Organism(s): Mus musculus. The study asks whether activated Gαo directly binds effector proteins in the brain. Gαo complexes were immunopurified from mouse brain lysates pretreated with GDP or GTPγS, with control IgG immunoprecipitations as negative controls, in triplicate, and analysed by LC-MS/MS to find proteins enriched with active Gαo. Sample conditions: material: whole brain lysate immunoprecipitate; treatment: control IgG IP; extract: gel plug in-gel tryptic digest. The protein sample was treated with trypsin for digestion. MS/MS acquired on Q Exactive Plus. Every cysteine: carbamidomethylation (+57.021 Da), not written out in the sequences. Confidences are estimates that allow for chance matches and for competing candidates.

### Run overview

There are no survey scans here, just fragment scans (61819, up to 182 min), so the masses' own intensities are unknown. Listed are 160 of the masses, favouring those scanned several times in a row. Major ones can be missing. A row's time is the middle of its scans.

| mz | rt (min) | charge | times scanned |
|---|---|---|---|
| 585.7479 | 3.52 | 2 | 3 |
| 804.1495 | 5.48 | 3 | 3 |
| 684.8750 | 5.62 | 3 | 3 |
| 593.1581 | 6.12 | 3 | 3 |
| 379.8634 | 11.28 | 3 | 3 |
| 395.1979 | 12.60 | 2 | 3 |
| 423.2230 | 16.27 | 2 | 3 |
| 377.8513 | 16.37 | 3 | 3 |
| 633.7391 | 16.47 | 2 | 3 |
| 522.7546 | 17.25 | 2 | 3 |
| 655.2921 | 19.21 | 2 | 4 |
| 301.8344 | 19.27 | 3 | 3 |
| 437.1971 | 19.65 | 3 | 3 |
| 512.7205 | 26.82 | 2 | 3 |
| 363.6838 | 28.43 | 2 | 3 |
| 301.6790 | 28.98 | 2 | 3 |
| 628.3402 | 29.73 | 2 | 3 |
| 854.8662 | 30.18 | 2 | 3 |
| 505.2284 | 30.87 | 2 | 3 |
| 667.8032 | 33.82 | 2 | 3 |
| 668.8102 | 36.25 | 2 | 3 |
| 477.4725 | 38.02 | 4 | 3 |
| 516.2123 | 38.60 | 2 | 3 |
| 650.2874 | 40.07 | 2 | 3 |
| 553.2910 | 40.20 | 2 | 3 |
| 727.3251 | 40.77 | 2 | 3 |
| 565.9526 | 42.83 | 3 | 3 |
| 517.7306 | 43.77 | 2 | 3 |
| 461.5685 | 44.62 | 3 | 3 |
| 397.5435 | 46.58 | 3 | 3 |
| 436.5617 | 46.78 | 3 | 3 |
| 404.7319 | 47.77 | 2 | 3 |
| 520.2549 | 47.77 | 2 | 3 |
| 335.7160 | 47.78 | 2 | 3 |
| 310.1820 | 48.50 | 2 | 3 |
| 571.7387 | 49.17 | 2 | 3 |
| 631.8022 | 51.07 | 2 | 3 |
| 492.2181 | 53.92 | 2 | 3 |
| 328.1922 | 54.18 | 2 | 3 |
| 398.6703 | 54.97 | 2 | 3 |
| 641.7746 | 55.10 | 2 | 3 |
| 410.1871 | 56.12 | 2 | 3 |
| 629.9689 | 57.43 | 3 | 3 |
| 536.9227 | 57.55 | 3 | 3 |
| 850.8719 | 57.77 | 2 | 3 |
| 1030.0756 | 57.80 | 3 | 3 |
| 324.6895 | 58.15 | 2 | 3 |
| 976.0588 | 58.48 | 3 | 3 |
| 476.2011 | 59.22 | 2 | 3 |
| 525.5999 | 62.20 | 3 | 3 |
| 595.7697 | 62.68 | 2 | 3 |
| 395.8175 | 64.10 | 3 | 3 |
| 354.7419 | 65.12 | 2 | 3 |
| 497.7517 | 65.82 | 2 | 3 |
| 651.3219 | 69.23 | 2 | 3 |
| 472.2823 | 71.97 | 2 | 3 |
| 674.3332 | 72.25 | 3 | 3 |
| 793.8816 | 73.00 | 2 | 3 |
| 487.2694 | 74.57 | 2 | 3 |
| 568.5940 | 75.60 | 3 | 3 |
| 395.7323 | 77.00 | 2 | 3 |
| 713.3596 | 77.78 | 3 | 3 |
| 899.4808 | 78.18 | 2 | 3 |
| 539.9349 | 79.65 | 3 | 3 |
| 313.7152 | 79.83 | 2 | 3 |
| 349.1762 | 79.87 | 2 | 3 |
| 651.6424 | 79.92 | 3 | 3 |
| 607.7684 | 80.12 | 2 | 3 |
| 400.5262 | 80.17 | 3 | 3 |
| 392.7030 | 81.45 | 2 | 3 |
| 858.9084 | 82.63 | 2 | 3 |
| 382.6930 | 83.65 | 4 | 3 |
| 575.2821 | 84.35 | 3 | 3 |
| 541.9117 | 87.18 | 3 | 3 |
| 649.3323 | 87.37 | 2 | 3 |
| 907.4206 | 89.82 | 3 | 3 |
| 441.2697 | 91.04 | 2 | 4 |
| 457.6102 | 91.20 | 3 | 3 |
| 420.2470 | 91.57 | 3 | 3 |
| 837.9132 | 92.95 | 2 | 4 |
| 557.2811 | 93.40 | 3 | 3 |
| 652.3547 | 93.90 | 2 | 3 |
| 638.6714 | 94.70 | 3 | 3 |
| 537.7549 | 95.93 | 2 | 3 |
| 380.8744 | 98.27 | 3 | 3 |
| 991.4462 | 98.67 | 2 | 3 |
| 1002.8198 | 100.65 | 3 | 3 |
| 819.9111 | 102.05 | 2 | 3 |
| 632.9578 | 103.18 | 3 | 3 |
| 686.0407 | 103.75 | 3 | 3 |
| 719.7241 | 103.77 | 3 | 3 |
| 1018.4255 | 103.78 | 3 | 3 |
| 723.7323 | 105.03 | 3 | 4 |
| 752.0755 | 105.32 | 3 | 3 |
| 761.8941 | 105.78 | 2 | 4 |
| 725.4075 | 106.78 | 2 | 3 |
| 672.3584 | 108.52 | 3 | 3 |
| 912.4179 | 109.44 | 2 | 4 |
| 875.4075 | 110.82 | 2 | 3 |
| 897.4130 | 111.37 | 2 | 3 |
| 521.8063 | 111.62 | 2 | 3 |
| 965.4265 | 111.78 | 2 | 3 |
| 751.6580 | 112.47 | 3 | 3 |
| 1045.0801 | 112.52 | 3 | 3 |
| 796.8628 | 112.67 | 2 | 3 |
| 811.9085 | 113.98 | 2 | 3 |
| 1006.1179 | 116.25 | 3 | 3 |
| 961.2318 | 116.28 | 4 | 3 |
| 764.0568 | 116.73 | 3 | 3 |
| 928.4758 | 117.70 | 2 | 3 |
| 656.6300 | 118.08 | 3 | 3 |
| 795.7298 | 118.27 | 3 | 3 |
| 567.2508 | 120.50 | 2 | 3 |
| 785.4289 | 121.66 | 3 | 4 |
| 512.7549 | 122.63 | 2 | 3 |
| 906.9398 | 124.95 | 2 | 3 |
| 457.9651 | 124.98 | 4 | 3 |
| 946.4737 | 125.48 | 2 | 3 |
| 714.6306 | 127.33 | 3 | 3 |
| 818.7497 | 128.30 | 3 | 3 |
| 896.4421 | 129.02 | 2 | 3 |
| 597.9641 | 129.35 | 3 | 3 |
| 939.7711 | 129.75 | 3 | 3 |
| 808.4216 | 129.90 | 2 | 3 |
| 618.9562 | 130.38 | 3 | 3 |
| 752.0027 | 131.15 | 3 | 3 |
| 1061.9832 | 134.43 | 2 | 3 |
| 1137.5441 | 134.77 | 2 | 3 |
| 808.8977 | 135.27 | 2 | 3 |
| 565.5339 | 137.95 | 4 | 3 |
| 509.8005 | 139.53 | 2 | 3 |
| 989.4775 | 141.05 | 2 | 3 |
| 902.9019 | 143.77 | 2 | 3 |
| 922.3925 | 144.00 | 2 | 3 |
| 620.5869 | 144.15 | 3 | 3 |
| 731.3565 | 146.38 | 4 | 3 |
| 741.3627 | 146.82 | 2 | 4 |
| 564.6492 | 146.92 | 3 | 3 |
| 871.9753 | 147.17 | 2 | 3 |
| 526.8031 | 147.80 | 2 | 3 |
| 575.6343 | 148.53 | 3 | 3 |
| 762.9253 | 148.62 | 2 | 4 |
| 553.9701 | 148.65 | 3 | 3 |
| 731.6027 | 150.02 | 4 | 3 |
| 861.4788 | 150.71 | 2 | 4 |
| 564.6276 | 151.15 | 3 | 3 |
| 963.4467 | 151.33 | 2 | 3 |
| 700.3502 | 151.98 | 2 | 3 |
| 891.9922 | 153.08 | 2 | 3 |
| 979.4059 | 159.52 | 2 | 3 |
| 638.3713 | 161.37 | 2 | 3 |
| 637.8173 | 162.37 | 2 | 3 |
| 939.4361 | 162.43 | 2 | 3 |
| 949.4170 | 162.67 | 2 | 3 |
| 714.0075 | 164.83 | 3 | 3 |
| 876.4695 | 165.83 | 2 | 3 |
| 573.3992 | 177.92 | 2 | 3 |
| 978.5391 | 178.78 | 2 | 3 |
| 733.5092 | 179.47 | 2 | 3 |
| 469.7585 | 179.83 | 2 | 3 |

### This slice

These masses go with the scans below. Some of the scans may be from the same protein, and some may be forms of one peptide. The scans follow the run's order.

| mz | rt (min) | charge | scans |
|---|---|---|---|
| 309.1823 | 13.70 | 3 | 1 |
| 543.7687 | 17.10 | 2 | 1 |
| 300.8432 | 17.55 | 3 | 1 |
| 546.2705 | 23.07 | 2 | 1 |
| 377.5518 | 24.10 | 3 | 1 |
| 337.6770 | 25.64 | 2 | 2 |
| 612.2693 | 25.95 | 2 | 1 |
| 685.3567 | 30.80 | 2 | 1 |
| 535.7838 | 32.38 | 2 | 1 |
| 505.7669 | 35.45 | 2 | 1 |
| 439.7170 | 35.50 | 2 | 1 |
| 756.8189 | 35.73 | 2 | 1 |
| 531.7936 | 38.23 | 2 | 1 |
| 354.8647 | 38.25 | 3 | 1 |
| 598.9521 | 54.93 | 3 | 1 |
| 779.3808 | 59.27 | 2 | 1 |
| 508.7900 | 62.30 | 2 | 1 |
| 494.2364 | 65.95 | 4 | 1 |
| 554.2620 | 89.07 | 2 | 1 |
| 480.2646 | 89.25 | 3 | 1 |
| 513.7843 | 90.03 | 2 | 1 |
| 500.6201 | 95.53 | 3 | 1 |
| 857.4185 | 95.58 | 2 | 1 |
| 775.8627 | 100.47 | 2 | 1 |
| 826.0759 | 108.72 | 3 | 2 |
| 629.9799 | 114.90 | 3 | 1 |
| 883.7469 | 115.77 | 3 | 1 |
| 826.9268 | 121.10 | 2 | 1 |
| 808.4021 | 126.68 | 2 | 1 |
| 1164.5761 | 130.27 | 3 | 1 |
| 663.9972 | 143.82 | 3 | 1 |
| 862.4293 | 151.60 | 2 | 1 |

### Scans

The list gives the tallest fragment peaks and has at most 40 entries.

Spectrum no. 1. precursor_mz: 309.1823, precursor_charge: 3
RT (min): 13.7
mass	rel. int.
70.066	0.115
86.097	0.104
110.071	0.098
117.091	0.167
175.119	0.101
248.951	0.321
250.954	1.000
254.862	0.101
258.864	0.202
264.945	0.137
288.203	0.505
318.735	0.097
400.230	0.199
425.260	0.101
Candidate: RKDTHIR (98%)
From: Rab11 family-interacting protein 2 (Rab11fip2, G3XA57)
Matched peaks: 86.097 immonium L/I, 110.071 immonium H, 175.119 y1, 288.203 y2, 400.230 b3, 425.260 y3

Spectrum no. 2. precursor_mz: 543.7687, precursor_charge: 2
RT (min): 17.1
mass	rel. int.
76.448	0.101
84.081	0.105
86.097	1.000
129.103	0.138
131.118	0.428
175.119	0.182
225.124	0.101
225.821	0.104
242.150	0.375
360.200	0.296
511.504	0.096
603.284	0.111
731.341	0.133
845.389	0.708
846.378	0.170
Candidate: LQNQQN[Deamidated]GQR (95%)
From: Mitochondrial glutamate carrier 1 (Slc25a22, Q9D6M3)
Matched peaks: 86.097 immonium L/I, 175.119 y1, 225.124 b2-NH3, 242.150 b2, 360.200 y3, 603.284 y5, 731.341 y6, 845.389 y7

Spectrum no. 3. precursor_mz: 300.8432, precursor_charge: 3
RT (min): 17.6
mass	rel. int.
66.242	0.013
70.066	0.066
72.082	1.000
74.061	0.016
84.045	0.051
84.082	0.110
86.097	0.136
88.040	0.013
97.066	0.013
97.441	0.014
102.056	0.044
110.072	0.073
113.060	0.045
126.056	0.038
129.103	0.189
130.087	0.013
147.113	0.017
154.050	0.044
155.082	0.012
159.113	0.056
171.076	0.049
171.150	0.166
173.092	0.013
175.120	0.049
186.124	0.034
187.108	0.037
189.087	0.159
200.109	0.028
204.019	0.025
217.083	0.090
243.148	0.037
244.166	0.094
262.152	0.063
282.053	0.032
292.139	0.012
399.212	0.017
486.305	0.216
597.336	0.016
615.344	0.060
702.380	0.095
Candidate: VVSEGGKPK (99%)
From: Heat shock-related 70 kDa protein 2 (Hspa2, P17156)
Matched peaks: 70.066 immonium P, 72.082 immonium V, 74.061 y1++, 84.045 immonium E-H2O, 84.082 immonium K-NH3, 102.056 immonium E, 129.103 y1-H2O, 130.087 y1-NH3, 147.113 y1, 159.113 internal VS-CO, 171.150 a2, 186.124 internal GK, 187.108 internal VS, 189.087 internal SE-CO, 217.083 internal SE, 243.148 internal GGK, 244.166 y2, 486.305 y5, 597.336 y6-H2O, 615.344 y6, 702.380 y7

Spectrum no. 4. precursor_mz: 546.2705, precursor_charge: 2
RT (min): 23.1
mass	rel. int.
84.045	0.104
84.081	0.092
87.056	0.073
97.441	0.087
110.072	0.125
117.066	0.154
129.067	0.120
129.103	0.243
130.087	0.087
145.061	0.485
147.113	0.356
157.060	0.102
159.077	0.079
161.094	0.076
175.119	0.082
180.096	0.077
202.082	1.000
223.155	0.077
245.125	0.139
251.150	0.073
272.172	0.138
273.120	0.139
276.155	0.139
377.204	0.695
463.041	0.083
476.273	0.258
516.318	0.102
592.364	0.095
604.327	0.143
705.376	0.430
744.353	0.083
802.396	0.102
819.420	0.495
Candidate: SGGANTQVTEK (99%)
From: E3 ubiquitin-protein ligase HECW1 (Hecw1, Q8K4P8)
Matched peaks: 84.045 immonium E-H2O, 84.081 immonium K-NH3, 87.056 immonium N, 117.066 a2, 129.067 internal GA, 129.103 y1-H2O, 130.087 y1-NH3, 145.061 b2, 147.113 y1, 202.082 b3, 245.125 a4, 273.120 b4, 276.155 y2, 377.204 y3, 476.273 y4, 604.327 y5, 705.376 y6, 802.396 y7-NH3, 819.420 y7

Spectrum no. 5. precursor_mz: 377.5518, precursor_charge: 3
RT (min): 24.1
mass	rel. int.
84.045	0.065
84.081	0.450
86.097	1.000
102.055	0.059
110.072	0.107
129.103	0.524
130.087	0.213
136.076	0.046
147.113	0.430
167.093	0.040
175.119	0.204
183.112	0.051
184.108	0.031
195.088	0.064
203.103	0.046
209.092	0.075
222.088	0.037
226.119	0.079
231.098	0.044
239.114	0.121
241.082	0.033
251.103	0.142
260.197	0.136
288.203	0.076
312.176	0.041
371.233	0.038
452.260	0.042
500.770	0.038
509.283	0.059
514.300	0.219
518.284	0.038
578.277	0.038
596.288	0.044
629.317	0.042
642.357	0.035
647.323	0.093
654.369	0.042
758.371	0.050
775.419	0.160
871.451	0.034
Candidate: LNKKEEELK (99%)
From: Gap junction alpha-1 protein (Gja1, P23242)
Matched peaks: 84.045 immonium E-H2O, 84.081 immonium K-NH3, 86.097 immonium L/I, 102.055 immonium E, 129.103 y1-H2O, 130.087 y1-NH3, 147.113 y1, 260.197 y2, 371.233 y3-H2O, 452.260 y7++, 500.770 y8-NH3++, 509.283 y8++, 518.284 y4, 629.317 y5-H2O, 647.323 y5, 775.419 y6, 871.451 b7

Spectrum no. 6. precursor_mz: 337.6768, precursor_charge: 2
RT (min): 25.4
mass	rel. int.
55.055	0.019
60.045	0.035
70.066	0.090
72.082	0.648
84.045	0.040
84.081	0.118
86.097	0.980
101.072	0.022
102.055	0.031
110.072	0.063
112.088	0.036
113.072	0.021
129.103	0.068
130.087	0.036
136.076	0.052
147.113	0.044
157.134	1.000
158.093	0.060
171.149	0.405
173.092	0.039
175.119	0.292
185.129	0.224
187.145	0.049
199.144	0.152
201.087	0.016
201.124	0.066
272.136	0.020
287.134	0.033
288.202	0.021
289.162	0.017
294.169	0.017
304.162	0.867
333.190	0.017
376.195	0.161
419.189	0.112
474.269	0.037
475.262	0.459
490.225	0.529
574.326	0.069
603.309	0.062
Candidate: AINGDGK (85%)
From: Dynein axonemal heavy chain 2 (Dnah2, P0C6F1)
Matched peaks: 84.081 immonium K-NH3, 86.097 immonium L/I, 129.103 y1-H2O, 130.087 y1-NH3, 147.113 y1, 157.134 a2, 185.129 b2, 490.225 y5, 603.309 y6

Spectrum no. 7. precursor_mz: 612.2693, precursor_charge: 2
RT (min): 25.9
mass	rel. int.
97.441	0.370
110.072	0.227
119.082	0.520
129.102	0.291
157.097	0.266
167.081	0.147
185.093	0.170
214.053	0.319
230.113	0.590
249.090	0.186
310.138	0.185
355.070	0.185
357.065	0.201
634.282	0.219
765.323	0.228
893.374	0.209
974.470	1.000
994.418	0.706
Candidate: TQTQMDSEQR (90%)
From: Membrane-associated phosphatidylinositol transfer protein 2 (Pitpnm2, Q6ZPQ6)
Matched peaks: 230.113 b2, 634.282 y5, 765.323 y6, 893.374 y7, 994.418 y8

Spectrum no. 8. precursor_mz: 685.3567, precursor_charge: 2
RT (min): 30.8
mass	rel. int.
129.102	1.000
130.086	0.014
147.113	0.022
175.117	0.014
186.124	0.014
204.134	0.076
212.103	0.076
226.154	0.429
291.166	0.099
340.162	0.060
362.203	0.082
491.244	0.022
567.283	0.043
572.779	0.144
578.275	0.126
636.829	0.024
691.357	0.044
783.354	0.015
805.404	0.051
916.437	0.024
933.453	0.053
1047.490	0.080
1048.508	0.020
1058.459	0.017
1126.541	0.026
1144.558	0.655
Candidate: PKPNQNLSEASGK (99%)
From: Synaptopodin (Synpo, Q8CC35)
Matched peaks: 129.102 y1-H2O, 130.086 y1-NH3, 147.113 y1, 186.124 y2-H2O, 204.134 y2, 212.103 internal PN, 226.154 b2, 291.166 y3, 340.162 internal PNQ, 362.203 y4, 491.244 y5, 567.283 internal PNQNL, 572.779 y11++, 578.275 y6, 636.829 y12++, 691.357 y7, 805.404 y8, 916.437 y9-NH3, 933.453 y9, 1047.490 y10, 1126.541 y11-H2O, 1144.558 y11

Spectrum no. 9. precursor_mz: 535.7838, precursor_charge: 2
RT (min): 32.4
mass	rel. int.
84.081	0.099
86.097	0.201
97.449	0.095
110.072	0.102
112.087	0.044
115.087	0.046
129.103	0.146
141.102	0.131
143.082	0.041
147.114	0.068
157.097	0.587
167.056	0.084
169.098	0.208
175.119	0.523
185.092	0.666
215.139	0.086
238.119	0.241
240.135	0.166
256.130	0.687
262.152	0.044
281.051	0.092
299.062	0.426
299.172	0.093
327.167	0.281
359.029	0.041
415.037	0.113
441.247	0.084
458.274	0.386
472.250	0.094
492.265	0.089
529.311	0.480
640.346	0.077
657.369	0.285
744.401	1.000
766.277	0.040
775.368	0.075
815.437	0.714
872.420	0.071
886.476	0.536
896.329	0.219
Candidate: SPAASQAPVSR (99%)
From: Phosphodiesterase (Pde4b, B1AWC9)
Matched peaks: 112.087 immonium R-NH3, 115.087 internal AA-CO, 141.102 internal PA-CO, 143.082 internal AA, 157.097 a2, 169.098 internal PA, 175.119 y1, 185.092 b2, 238.119 b3-H2O, 240.135 internal PAA, 256.130 b3, 262.152 y2, 299.172 a4, 327.167 b4, 441.247 y4-NH3, 458.274 y4, 492.265 y10++, 529.311 y5, 640.346 y6-NH3, 657.369 y6, 744.401 y7, 815.437 y8, 886.476 y9

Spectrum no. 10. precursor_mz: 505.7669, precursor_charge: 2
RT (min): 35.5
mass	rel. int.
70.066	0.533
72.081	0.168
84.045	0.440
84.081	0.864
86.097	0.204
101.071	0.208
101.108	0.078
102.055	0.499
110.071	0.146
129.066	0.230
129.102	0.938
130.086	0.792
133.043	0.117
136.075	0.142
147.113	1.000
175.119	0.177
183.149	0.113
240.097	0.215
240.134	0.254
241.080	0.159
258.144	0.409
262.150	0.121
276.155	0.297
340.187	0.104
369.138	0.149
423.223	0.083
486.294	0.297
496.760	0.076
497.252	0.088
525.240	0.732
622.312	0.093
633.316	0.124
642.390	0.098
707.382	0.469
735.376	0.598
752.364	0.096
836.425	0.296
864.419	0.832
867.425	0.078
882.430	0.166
Candidate: [Gln->pyro-Glu]-QEQRPLEK (99%)
From: Traf2 and NCK-interacting protein kinase (Tnik, P83510)
Matched peaks: 70.066 immonium P, 84.045 a1, 84.081 immonium K-NH3, 86.097 immonium L/I, 101.071 immonium Q, 101.108 immonium K, 102.055 immonium E, 129.102 y1-H2O, 130.086 y1-NH3, 147.113 y1, 241.080 b2, 258.144 y2-H2O, 276.155 y2, 340.187 internal PLE, 369.138 b3, 486.294 y4, 496.760 precursor-H2O++, 497.252 precursor-NH3++, 525.240 b4, 642.390 y5, 707.382 a6, 735.376 b6, 836.425 a7, 864.419 b7

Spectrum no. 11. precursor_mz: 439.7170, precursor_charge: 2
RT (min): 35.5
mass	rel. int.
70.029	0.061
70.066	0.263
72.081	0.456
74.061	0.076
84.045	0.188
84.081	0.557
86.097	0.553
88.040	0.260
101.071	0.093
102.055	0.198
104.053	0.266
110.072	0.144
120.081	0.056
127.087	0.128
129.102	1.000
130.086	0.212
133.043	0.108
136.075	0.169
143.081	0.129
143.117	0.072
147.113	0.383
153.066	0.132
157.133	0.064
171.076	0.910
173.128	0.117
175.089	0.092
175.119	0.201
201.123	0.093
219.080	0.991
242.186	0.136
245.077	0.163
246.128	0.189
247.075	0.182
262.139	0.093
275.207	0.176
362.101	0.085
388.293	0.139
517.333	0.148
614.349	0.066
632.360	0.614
Candidate: DMDELKK (99%)
From: Sodium/potassium-transporting ATPase subunit alpha-1 (Atp1a1, Q8VDN2)
Matched peaks: 84.045 immonium E-H2O, 84.081 immonium K-NH3, 86.097 immonium L/I, 88.040 a1, 102.055 immonium E, 104.053 immonium M, 129.102 y1-H2O, 130.086 y1-NH3, 147.113 y1, 219.080 a2, 242.186 internal LK, 245.077 internal DE, 247.075 b2, 275.207 y2, 362.101 b3, 388.293 y3, 517.333 y4, 614.349 y5-H2O, 632.360 y5

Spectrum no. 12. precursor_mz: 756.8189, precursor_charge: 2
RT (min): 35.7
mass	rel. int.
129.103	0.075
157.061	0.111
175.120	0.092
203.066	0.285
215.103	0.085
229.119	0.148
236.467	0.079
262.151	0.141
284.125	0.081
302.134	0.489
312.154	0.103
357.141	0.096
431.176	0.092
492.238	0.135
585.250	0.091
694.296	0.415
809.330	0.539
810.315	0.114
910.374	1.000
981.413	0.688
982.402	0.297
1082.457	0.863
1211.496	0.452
Candidate: SDVETATDSDTESR (99%)
From: Disks large-associated protein 2 (Dlgap2, Q8BJ42)
Matched peaks: 175.120 y1, 203.066 b2, 215.103 internal DV, 229.119 internal VE, 262.151 y2, 284.125 b3-H2O, 302.134 b3, 431.176 b4, 492.238 y4, 585.250 b6-H2O, 694.296 y6, 809.330 y7, 910.374 y8, 981.413 y9, 1082.457 y10, 1211.496 y11

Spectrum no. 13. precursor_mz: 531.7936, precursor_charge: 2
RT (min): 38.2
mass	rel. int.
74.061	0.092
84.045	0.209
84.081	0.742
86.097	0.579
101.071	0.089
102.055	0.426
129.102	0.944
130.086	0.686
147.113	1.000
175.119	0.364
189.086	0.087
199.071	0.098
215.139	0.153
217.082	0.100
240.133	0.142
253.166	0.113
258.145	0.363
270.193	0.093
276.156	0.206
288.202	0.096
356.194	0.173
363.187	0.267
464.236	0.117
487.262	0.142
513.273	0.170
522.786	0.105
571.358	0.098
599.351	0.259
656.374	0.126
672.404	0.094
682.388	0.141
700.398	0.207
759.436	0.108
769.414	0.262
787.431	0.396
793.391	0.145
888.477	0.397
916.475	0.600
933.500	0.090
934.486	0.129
Candidate: LRDTLTSEK (99%)
From: Calcyclin-binding protein (Cacybp, Q9CXW3)
Matched peaks: 74.061 immonium T, 84.045 immonium E-H2O, 84.081 immonium K-NH3, 86.097 immonium L/I, 102.055 immonium E, 129.102 y1-H2O, 130.086 y1-NH3, 147.113 y1, 189.086 internal TS, 199.071 internal DT-H2O, 215.139 internal TL, 217.082 internal DT, 253.166 b2-NH3, 258.145 y2-H2O, 270.193 b2, 276.156 y2, 363.187 y3, 464.236 y4, 522.786 precursor-H2O++, 571.358 a5, 599.351 b5, 672.404 a6, 682.388 b6-H2O, 700.398 b6, 759.436 a7, 769.414 b7-H2O, 787.431 b7, 793.391 y7, 888.477 a8, 916.475 b8

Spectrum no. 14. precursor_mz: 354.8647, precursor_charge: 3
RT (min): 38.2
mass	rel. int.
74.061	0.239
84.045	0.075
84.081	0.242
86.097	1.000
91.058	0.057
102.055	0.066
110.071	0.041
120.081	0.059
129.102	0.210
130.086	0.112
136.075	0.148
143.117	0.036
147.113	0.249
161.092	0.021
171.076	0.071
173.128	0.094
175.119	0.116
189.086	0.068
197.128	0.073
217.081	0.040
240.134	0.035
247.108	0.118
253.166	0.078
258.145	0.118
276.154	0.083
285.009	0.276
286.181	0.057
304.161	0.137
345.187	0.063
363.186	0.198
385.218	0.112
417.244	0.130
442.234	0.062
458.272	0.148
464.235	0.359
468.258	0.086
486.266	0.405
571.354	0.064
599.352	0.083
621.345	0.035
Same neutral mass as scan 13, in a different charge state and at about the same time. The peaks in common include that scan's b5, y1, y2, y3 and y4.
Candidate: LRDTLTSEK (99%)
From: Calcyclin-binding protein (Cacybp, Q9CXW3)
Matched peaks: 74.061 y1++, 84.045 immonium E-H2O, 84.081 immonium K-NH3, 86.097 immonium L/I, 102.055 immonium E, 129.102 y1-H2O, 130.086 y1-NH3, 147.113 y1, 161.092 internal TS-CO, 171.076 internal TS-H2O, 189.086 internal TS, 217.081 internal DT, 253.166 b2-NH3, 258.145 y2-H2O, 276.154 y2, 363.186 y3, 385.218 b3, 458.272 a4, 464.235 y4, 468.258 b4-H2O, 486.266 b4, 571.354 a5, 599.352 b5

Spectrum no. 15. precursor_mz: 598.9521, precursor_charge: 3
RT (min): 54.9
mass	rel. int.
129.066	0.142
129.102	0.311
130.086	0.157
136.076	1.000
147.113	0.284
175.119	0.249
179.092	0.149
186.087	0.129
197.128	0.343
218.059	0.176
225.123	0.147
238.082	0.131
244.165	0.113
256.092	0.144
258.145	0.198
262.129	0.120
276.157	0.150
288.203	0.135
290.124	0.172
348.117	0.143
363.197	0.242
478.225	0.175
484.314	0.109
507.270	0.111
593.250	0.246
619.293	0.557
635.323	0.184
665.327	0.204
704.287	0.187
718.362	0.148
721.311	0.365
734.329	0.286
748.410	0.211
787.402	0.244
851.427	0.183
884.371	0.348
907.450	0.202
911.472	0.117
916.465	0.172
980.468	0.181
Candidate: LQHQQLYYQDDSTR (99%)
From: Plakophilin-4 (Pkp4, Q68FH0)
Matched peaks: 136.076 immonium Y, 175.119 y1, 225.123 b2-NH3, 363.197 y3, 478.225 y4, 507.270 b4, 593.250 y5, 635.323 b5, 704.287 y6-NH3, 721.311 y6, 748.410 b6, 884.371 y7, 911.472 b7

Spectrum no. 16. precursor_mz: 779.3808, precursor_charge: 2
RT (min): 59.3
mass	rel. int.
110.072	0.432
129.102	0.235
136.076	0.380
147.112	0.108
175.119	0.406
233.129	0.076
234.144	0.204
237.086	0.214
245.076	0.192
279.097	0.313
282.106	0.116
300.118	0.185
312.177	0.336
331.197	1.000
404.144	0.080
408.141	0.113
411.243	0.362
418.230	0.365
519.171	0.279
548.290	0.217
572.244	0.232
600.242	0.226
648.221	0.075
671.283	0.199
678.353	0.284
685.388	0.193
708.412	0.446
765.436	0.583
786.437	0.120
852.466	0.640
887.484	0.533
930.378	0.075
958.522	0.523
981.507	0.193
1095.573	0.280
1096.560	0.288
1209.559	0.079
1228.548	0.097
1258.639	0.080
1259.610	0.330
Candidate: SDPYHATTGPLSPSK (99%)
From: Gap junction alpha-1 protein (Gja1, P23242)
Matched peaks: 110.072 immonium H, 129.102 y1-H2O, 136.076 immonium Y, 147.112 y1, 234.144 y2, 282.106 b3-H2O, 300.118 b3, 331.197 y3, 418.230 y4, 548.290 y11++, 572.244 a5, 600.242 b5, 671.283 b6, 678.353 y13++, 685.388 y7, 786.437 y8, 887.484 y9, 958.522 y10, 1095.573 y11, 1209.559 b12-H2O, 1258.639 y12

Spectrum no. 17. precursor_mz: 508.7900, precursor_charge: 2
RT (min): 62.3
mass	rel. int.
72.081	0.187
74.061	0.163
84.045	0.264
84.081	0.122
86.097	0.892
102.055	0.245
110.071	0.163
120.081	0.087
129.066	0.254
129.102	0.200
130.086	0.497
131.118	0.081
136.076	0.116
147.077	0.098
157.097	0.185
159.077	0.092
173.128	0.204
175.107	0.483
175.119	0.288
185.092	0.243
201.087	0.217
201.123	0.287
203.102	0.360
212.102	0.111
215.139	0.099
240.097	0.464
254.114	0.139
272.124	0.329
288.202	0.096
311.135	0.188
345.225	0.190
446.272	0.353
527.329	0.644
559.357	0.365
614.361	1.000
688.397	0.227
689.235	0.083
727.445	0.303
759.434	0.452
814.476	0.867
Candidate: TTSISPALAR (99%)
From: Traf2 and NCK-interacting protein kinase (Tnik, P83510)
Matched peaks: 74.061 a1, 86.097 immonium L/I, 173.128 internal SI-CO, 175.107 a2, 175.119 y1, 185.092 b2-H2O, 201.123 internal SI, 203.102 b2, 272.124 b3-H2O, 527.329 y5, 614.361 y6, 727.445 y7, 814.476 y8
Likely also present: EQAELTGLR [z=2] - 288.202 y2, 345.225 y3, 446.272 y4, 559.357 y5, 688.397 y6, 759.434 y7

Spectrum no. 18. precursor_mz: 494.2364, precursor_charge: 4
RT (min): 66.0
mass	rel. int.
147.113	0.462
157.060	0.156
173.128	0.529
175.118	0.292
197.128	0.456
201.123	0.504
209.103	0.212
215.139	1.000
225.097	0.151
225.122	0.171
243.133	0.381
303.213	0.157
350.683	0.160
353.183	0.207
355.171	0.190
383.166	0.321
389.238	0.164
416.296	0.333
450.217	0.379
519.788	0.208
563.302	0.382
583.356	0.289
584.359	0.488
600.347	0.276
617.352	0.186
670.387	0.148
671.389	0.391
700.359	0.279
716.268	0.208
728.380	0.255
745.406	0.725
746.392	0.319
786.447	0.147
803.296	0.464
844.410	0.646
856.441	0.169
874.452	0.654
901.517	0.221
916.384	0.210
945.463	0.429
Candidate: LSSAHSMSDLTGSHLSSEK (90%)
From: Rab11 family-interacting protein 2 (Rab11fip2, G3XA57)
Matched peaks: 147.113 y1, 173.128 a2, 201.123 b2, 350.683 y6++, 383.166 internal SSAH, 450.217 y4, 563.302 y5, 700.359 y6, 844.410 y8, 916.384 b9, 945.463 y9

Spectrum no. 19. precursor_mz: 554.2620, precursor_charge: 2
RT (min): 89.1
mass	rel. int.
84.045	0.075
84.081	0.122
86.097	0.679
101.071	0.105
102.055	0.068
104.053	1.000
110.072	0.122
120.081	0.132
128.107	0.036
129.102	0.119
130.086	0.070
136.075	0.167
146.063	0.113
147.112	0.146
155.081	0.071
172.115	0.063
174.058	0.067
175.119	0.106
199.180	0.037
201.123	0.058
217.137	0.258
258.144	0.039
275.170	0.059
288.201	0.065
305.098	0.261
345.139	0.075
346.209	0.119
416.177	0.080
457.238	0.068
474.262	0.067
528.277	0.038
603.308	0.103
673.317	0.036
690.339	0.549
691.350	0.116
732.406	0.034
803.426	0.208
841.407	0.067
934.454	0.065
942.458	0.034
Candidate: [Acetyl]-MMLSEQAQK (99%)
From: Rab11 family-interacting protein 2 (Rab11fip2, G3XA57)
Matched peaks: 84.045 immonium E-H2O, 84.081 immonium K-NH3, 86.097 immonium L/I, 101.071 immonium Q, 102.055 immonium E, 104.053 immonium M, 129.102 y1-H2O, 130.086 y1-NH3, 146.063 a1, 147.112 y1, 174.058 b1, 201.123 internal LS, 258.144 y2-NH3, 275.170 y2, 305.098 b2, 345.139 internal SEQ, 346.209 y3, 416.177 internal SEQA, 457.238 y4-NH3, 474.262 y4, 603.308 y5, 673.317 y6-NH3, 690.339 y6, 803.426 y7

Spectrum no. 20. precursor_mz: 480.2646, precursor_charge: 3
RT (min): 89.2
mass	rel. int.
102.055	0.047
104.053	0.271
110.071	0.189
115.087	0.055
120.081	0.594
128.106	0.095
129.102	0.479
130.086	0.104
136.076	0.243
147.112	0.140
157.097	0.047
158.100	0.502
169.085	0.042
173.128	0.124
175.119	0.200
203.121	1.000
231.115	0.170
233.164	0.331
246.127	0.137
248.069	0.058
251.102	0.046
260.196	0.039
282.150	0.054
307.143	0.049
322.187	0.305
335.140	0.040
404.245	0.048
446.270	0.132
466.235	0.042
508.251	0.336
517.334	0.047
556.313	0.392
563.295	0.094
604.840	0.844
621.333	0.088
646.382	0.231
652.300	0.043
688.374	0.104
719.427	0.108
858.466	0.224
Candidate: MVPPRPDSLTGLR (99%)
From: Plakophilin-4 (Pkp4, Q68FH0)
Matched peaks: 104.053 immonium M, 175.119 y1, 203.121 a2, 231.115 b2, 446.270 y4, 556.313 y10++, 563.295 internal PPRPD, 604.840 y11++, 646.382 y6, 858.466 y8

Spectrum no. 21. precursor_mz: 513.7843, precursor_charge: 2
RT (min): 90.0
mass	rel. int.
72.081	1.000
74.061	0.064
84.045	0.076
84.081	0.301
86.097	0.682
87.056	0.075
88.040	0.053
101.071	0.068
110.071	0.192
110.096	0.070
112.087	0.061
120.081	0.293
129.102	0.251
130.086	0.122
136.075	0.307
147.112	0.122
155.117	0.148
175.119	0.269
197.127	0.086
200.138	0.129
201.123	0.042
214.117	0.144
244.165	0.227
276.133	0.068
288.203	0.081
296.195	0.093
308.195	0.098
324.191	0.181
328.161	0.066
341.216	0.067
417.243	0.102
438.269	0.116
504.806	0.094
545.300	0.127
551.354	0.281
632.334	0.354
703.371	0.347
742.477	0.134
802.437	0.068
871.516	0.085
Candidate: [Gln->pyro-Glu]-QIVASQLER (99%)
From: Plakophilin-4 (Pkp4, Q68FH0) (or a close relative)
Matched peaks: 72.081 immonium V, 84.045 a1, 86.097 immonium L/I, 101.071 immonium Q, 112.087 immonium R-NH3, 175.119 y1, 197.127 a2, 296.195 a3, 324.191 b3, 417.243 y3, 545.300 y4, 632.334 y5, 703.371 y6, 802.437 y7

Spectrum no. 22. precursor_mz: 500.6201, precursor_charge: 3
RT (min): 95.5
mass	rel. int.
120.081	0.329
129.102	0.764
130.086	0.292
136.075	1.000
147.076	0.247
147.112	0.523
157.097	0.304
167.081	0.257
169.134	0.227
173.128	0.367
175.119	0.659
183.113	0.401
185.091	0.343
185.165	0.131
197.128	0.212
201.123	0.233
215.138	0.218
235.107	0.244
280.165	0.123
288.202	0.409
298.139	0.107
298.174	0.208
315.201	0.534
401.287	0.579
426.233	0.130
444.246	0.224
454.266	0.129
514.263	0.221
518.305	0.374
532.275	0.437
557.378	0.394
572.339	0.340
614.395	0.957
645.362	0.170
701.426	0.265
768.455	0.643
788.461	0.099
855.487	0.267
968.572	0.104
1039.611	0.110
Candidate: PSLYALSPVKEPAK (99%)
From: Synaptopodin (Synpo, Q8CC35)
Matched peaks: 129.102 y1-H2O, 130.086 y1-NH3, 136.075 immonium Y, 147.112 y1, 157.097 a2, 167.081 b2-H2O, 169.134 internal PV-CO, 185.091 b2, 197.128 internal PV, 201.123 y2-NH3, 235.107 internal YA, 280.165 b3-H2O, 298.139 internal EPA, 298.174 b3, 315.201 y3, 426.233 y4-H2O, 444.246 y4, 454.266 internal PVKE, 514.263 b5-H2O, 532.275 b5, 572.339 y5, 645.362 b6, 768.455 y7, 855.487 y8, 968.572 y9, 1039.611 y10

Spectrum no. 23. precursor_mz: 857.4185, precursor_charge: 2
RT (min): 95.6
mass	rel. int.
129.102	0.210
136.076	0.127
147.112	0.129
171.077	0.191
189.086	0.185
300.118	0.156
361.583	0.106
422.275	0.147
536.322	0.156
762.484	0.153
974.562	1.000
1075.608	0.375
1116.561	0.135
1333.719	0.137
Candidate: STESSM[Oxidation]TPDLLNFKK (99%)
From: Myosin phosphatase Rho-interacting protein (Mprip, P97434)
Matched peaks: 129.102 y1-H2O, 147.112 y1, 171.077 b2-H2O, 189.086 b2, 300.118 b3-H2O, 422.275 y3, 536.322 y4, 762.484 y6, 974.562 y8, 1075.608 y9

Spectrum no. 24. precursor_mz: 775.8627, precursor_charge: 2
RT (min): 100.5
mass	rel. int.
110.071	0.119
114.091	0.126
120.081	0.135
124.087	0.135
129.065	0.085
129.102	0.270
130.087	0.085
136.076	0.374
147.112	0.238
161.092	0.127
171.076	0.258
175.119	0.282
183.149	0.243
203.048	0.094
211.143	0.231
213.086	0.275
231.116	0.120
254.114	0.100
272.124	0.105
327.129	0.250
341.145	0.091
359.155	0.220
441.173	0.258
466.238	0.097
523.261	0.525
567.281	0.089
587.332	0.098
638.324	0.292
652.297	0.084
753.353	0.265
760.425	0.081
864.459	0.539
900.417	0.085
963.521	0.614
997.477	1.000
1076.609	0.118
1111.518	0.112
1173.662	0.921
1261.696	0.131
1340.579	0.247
Candidate: IPDNNPFDATAGYR (99%)
From: Rab11 family-interacting protein 2 (Rab11fip2, G3XA57)
Matched peaks: 120.081 immonium F, 136.076 immonium Y, 175.119 y1, 183.149 a2, 211.143 b2, 327.129 internal PDN, 359.155 internal DATA, 441.173 internal PDNN, 466.238 y4, 567.281 y5, 638.324 y6, 753.353 y7, 900.417 y8, 997.477 y9, 1111.518 y10, 1340.579 y12

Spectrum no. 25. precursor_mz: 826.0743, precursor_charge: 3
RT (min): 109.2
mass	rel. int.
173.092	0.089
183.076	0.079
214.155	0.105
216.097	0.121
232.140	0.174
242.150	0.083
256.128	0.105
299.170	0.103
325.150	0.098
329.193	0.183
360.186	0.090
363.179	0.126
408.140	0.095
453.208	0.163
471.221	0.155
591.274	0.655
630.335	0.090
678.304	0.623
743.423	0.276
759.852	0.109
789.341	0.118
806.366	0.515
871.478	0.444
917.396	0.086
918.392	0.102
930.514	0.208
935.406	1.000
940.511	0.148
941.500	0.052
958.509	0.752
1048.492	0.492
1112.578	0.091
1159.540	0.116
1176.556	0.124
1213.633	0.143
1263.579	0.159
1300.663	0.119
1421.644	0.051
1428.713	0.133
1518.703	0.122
Candidate: TARPFGIQSPGTSQIEQSPMMGR (99%)
From: Synaptopodin (Synpo, Q8CC35)
Matched peaks: 173.092 b2, 214.155 internal IQ-CO, 216.097 internal QS, 232.140 y2, 242.150 internal IQ, 256.128 internal PGT, 299.170 internal GIQ, 329.193 b3, 363.179 y3, 471.221 internal PGTSQ, 591.274 y5, 630.335 b6, 678.304 y6, 743.423 b7, 759.852 y14++, 789.341 y7-NH3, 806.366 y7, 871.478 b8, 917.396 y8-H2O, 930.514 a9, 935.406 y8, 958.509 b9, 1048.492 y9, 1112.578 b11, 1176.556 y10, 1213.633 b12, 1263.579 y11, 1300.663 b13, 1421.644 y13, 1428.713 b14, 1518.703 y14

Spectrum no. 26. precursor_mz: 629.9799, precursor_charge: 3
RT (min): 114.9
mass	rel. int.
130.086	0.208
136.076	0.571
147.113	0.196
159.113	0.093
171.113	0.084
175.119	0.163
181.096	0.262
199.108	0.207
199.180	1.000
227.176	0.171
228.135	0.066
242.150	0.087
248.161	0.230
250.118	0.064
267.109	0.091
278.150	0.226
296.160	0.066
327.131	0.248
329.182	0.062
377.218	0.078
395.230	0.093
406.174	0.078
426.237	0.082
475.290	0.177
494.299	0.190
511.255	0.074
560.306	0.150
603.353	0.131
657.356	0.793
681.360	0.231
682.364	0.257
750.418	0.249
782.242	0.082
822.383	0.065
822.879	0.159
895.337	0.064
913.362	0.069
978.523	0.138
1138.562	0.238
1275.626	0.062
Candidate: LLQEEHCDIFQNLTK (99%)
From: Phosphodiesterase (Pde4b, B1AWC9)
Matched peaks: 130.086 y1-NH3, 147.113 y1, 199.180 a2, 227.176 b2, 228.135 internal NL, 242.150 internal LQ, 248.161 y2, 267.109 internal EH, 329.182 internal NLT, 475.290 y4, 603.353 y5, 750.418 y6, 822.383 y13-H2O++, 822.879 y13-NH3++, 978.523 y8, 1138.562 y9, 1275.626 y10

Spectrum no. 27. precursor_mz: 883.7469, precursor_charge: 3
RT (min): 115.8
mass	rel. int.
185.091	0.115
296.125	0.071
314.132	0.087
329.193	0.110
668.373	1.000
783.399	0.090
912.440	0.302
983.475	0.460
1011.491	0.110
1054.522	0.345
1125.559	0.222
Candidate: SPEAPGRLEEEAEEAAAEDPEIGPR (90%)
From: Arf-GAP with GTPase, ANK repeat and PH domain-containing protein 1 (Agap1, E9Q3K3)
Matched peaks: 185.091 b2, 296.125 b3-H2O, 314.132 b3, 329.193 y3, 668.373 y6, 783.399 y7, 912.440 y8, 983.475 y9, 1054.522 y10, 1125.559 y11

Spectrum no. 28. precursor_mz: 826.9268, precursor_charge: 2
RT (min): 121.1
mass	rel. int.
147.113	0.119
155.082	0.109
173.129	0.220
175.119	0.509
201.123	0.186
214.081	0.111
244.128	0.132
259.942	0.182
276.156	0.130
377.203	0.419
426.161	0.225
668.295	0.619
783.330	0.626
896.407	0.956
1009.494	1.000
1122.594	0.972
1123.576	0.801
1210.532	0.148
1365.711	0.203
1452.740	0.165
Candidate: VTSSGVLLLDNYTDR (99%)
From: Phosphodiesterase (Pde4b, B1AWC9)
Matched peaks: 173.129 a2, 175.119 y1, 201.123 b2, 244.128 internal SGV, 668.295 y5, 783.330 y6, 896.407 y7, 1009.494 y8, 1122.594 y9, 1365.711 y12, 1452.740 y13

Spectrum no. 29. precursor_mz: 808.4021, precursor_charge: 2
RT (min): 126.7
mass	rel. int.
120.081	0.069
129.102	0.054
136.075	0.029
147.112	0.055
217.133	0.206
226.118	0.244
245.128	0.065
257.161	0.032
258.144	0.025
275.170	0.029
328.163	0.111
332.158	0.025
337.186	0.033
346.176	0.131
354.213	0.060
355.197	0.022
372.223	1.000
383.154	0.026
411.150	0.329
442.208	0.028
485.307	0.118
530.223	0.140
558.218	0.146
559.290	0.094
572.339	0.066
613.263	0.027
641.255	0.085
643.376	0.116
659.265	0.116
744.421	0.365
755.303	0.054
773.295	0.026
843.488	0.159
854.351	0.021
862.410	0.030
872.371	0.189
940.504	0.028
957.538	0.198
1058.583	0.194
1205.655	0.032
Candidate: [Gln->pyro-Glu]-QSDPFTNVTASLPQK (99%)
From: Rab11 family-interacting protein 2 (Rab11fip2, G3XA57)
Matched peaks: 120.081 immonium F, 129.102 y1-H2O, 147.112 y1, 217.133 internal PF-CO, 226.118 internal PQ, 245.128 internal PF, 257.161 y2-H2O, 258.144 y2-NH3, 275.170 y2, 328.163 internal PFT-H2O, 346.176 internal PFT, 354.213 y3-H2O, 355.197 y3-NH3, 372.223 y3, 383.154 a4, 411.150 b4, 485.307 y4, 530.223 a5, 558.218 b5, 559.290 internal PFTNV, 572.339 y5, 641.255 b6-H2O, 643.376 y6, 659.265 b6, 744.421 y7, 755.303 b7-H2O, 843.488 y8, 872.371 b8, 940.504 y9-NH3, 957.538 y9, 1058.583 y10, 1205.655 y11

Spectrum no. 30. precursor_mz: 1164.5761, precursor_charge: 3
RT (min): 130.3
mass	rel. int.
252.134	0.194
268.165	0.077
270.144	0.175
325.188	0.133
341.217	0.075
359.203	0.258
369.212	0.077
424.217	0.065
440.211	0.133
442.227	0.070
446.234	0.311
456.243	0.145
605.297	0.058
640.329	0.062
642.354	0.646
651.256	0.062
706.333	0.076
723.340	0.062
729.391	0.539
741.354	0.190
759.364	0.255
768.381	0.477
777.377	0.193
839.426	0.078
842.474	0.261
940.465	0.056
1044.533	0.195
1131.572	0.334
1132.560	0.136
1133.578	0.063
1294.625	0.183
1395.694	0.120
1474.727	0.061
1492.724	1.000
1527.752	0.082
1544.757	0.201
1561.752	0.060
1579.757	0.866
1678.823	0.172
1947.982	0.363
Candidate: SSPGLYTAPVQDSLQPTAVSPTYSSDISPVSPSR (99%)
From: Synaptopodin (Synpo, Q8CC35)
Matched peaks: 252.134 internal TAP-H2O, 268.165 internal PGL, 270.144 internal TAP, 325.188 internal PVQ, 359.203 y3, 369.212 internal TAPV, 424.217 b5-H2O, 440.211 internal PVQD, 442.227 b5, 446.234 y4, 456.243 internal PTAVS, 605.297 b6, 640.329 internal PVQDSL, 642.354 y6, 706.333 b7, 729.391 y7, 759.364 b8-H2O, 777.377 b8, 842.474 y8, 940.465 y9-NH3, 1044.533 y10, 1131.572 y11, 1294.625 y12, 1395.694 y13, 1474.727 y14-H2O, 1492.724 y14, 1527.752 b15-NH3, 1544.757 b15, 1561.752 y15-H2O, 1579.757 y15, 1678.823 y16, 1947.982 y19

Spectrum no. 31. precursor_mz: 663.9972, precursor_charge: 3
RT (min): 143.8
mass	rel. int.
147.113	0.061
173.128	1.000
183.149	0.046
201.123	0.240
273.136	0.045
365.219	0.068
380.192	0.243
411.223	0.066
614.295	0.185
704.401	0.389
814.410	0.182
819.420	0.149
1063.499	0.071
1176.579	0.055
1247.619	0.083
Candidate: TVLEHYALEDDPLEAFK (99%)
From: Mitochondrial import inner membrane translocase subunit TIM50 (Timm50, Q9D880)
Matched peaks: 147.113 y1, 173.128 a2, 201.123 b2, 365.219 y3, 380.192 internal LEH, 411.223 internal PLEA, 704.401 y6, 814.410 b7, 819.420 y7, 1063.499 y9, 1176.579 y10, 1247.619 y11

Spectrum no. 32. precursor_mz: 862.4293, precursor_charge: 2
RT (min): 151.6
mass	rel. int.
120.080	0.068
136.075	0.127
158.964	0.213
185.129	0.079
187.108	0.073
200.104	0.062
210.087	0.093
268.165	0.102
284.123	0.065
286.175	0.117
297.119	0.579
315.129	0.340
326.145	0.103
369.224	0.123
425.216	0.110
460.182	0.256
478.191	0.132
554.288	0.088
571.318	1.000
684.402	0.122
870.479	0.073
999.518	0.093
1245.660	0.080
Candidate: no peptide assigned

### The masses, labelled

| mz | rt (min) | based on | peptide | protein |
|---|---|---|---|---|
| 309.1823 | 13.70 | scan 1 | RKDTHIR | Rab11fip2 |
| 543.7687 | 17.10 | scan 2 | LQNQQN[Deamidated]GQR | Slc25a22 |
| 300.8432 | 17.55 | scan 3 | VVSEGGKPK | Hspa2 |
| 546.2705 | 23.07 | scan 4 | SGGANTQVTEK | Hecw1 |
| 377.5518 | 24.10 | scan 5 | LNKKEEELK | Gja1 |
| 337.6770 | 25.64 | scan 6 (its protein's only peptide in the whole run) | AINGDGK | Dnah2 (rests on one peptide) |
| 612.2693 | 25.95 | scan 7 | TQTQMDSEQR | Pitpnm2 |
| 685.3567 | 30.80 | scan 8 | PKPNQNLSEASGK | Synpo |
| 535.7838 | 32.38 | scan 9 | SPAASQAPVSR | Pde4b |
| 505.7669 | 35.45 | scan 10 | [Gln->pyro-Glu]-QEQRPLEK | Tnik |
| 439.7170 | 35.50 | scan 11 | DMDELKK | Atp1a1 |
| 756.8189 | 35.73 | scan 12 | SDVETATDSDTESR | Dlgap2 |
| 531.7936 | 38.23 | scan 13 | LRDTLTSEK | Cacybp |
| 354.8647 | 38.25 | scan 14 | LRDTLTSEK | Cacybp |
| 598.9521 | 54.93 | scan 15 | LQHQQLYYQDDSTR | Pkp4 |
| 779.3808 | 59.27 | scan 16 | SDPYHATTGPLSPSK | Gja1 |
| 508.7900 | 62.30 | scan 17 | TTSISPALAR | Tnik |
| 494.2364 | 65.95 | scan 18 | LSSAHSMSDLTGSHLSSEK | Rab11fip2 |
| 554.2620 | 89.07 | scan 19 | [Acetyl]-MMLSEQAQK | Rab11fip2 |
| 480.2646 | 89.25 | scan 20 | MVPPRPDSLTGLR | Pkp4 |
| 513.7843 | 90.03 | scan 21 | [Gln->pyro-Glu]-QIVASQLER | Pkp4 (or a close relative) |
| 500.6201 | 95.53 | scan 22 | PSLYALSPVKEPAK | Synpo |
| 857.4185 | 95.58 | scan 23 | STESSM[Oxidation]TPDLLNFKK | Mprip |
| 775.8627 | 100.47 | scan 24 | IPDNNPFDATAGYR | Rab11fip2 |
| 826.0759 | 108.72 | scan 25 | TARPFGIQSPGTSQIEQSPMMGR | Synpo |
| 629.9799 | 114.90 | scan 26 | LLQEEHCDIFQNLTK | Pde4b |
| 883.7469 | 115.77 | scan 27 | SPEAPGRLEEEAEEAAAEDPEIGPR | Agap1 |
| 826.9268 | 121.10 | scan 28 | VTSSGVLLLDNYTDR | Pde4b |
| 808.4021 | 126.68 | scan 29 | [Gln->pyro-Glu]-QSDPFTNVTASLPQK | Rab11fip2 |
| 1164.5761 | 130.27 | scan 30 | SSPGLYTAPVQDSLQPTAVSPTYSSDISPVSPSR | Synpo |
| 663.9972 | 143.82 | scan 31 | TVLEHYALEDDPLEAFK | Timm50 |
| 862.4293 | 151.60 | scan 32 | unknown | - |

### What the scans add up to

- Scans 1, 18, 19, 24 and 29: 5 peptides of Rab11 family-interacting protein 2 (Rab11fip2, G3XA57). These scans cover residues 1-9, 222-240, 300-314, 436-449 and 469-475 of its 512 residues.
- Scans 5 and 16: 2 peptides of Gap junction alpha-1 protein (Gja1, P23242). These scans cover residues 106-114 and 244-258 of its 382 residues.
- Scans 8, 22, 25 and 30: 4 peptides of Synaptopodin (Synpo, Q8CC35). These scans cover residues 471-493, 698-710, 799-812 and 863-896 of its 929 residues.
- Scans 9, 26 and 28: 3 peptides of Phosphodiesterase (Pde4b, B1AWC9). These scans cover residues 197-207, 486-500 and 538-552 of its 736 residues.
- Scans 10 and 17: 2 peptides of Traf2 and NCK-interacting protein kinase (Tnik, P83510). These scans cover residues 479-486 and 647-656 of its 1323 residues.
- Scans 15, 20 and 21: 3 peptides of Plakophilin-4 (Pkp4, Q68FH0). These scans cover residues 60-68, 374-386 and 1108-1121 of its 1190 residues. 1 of the peptides could also come from a close relative.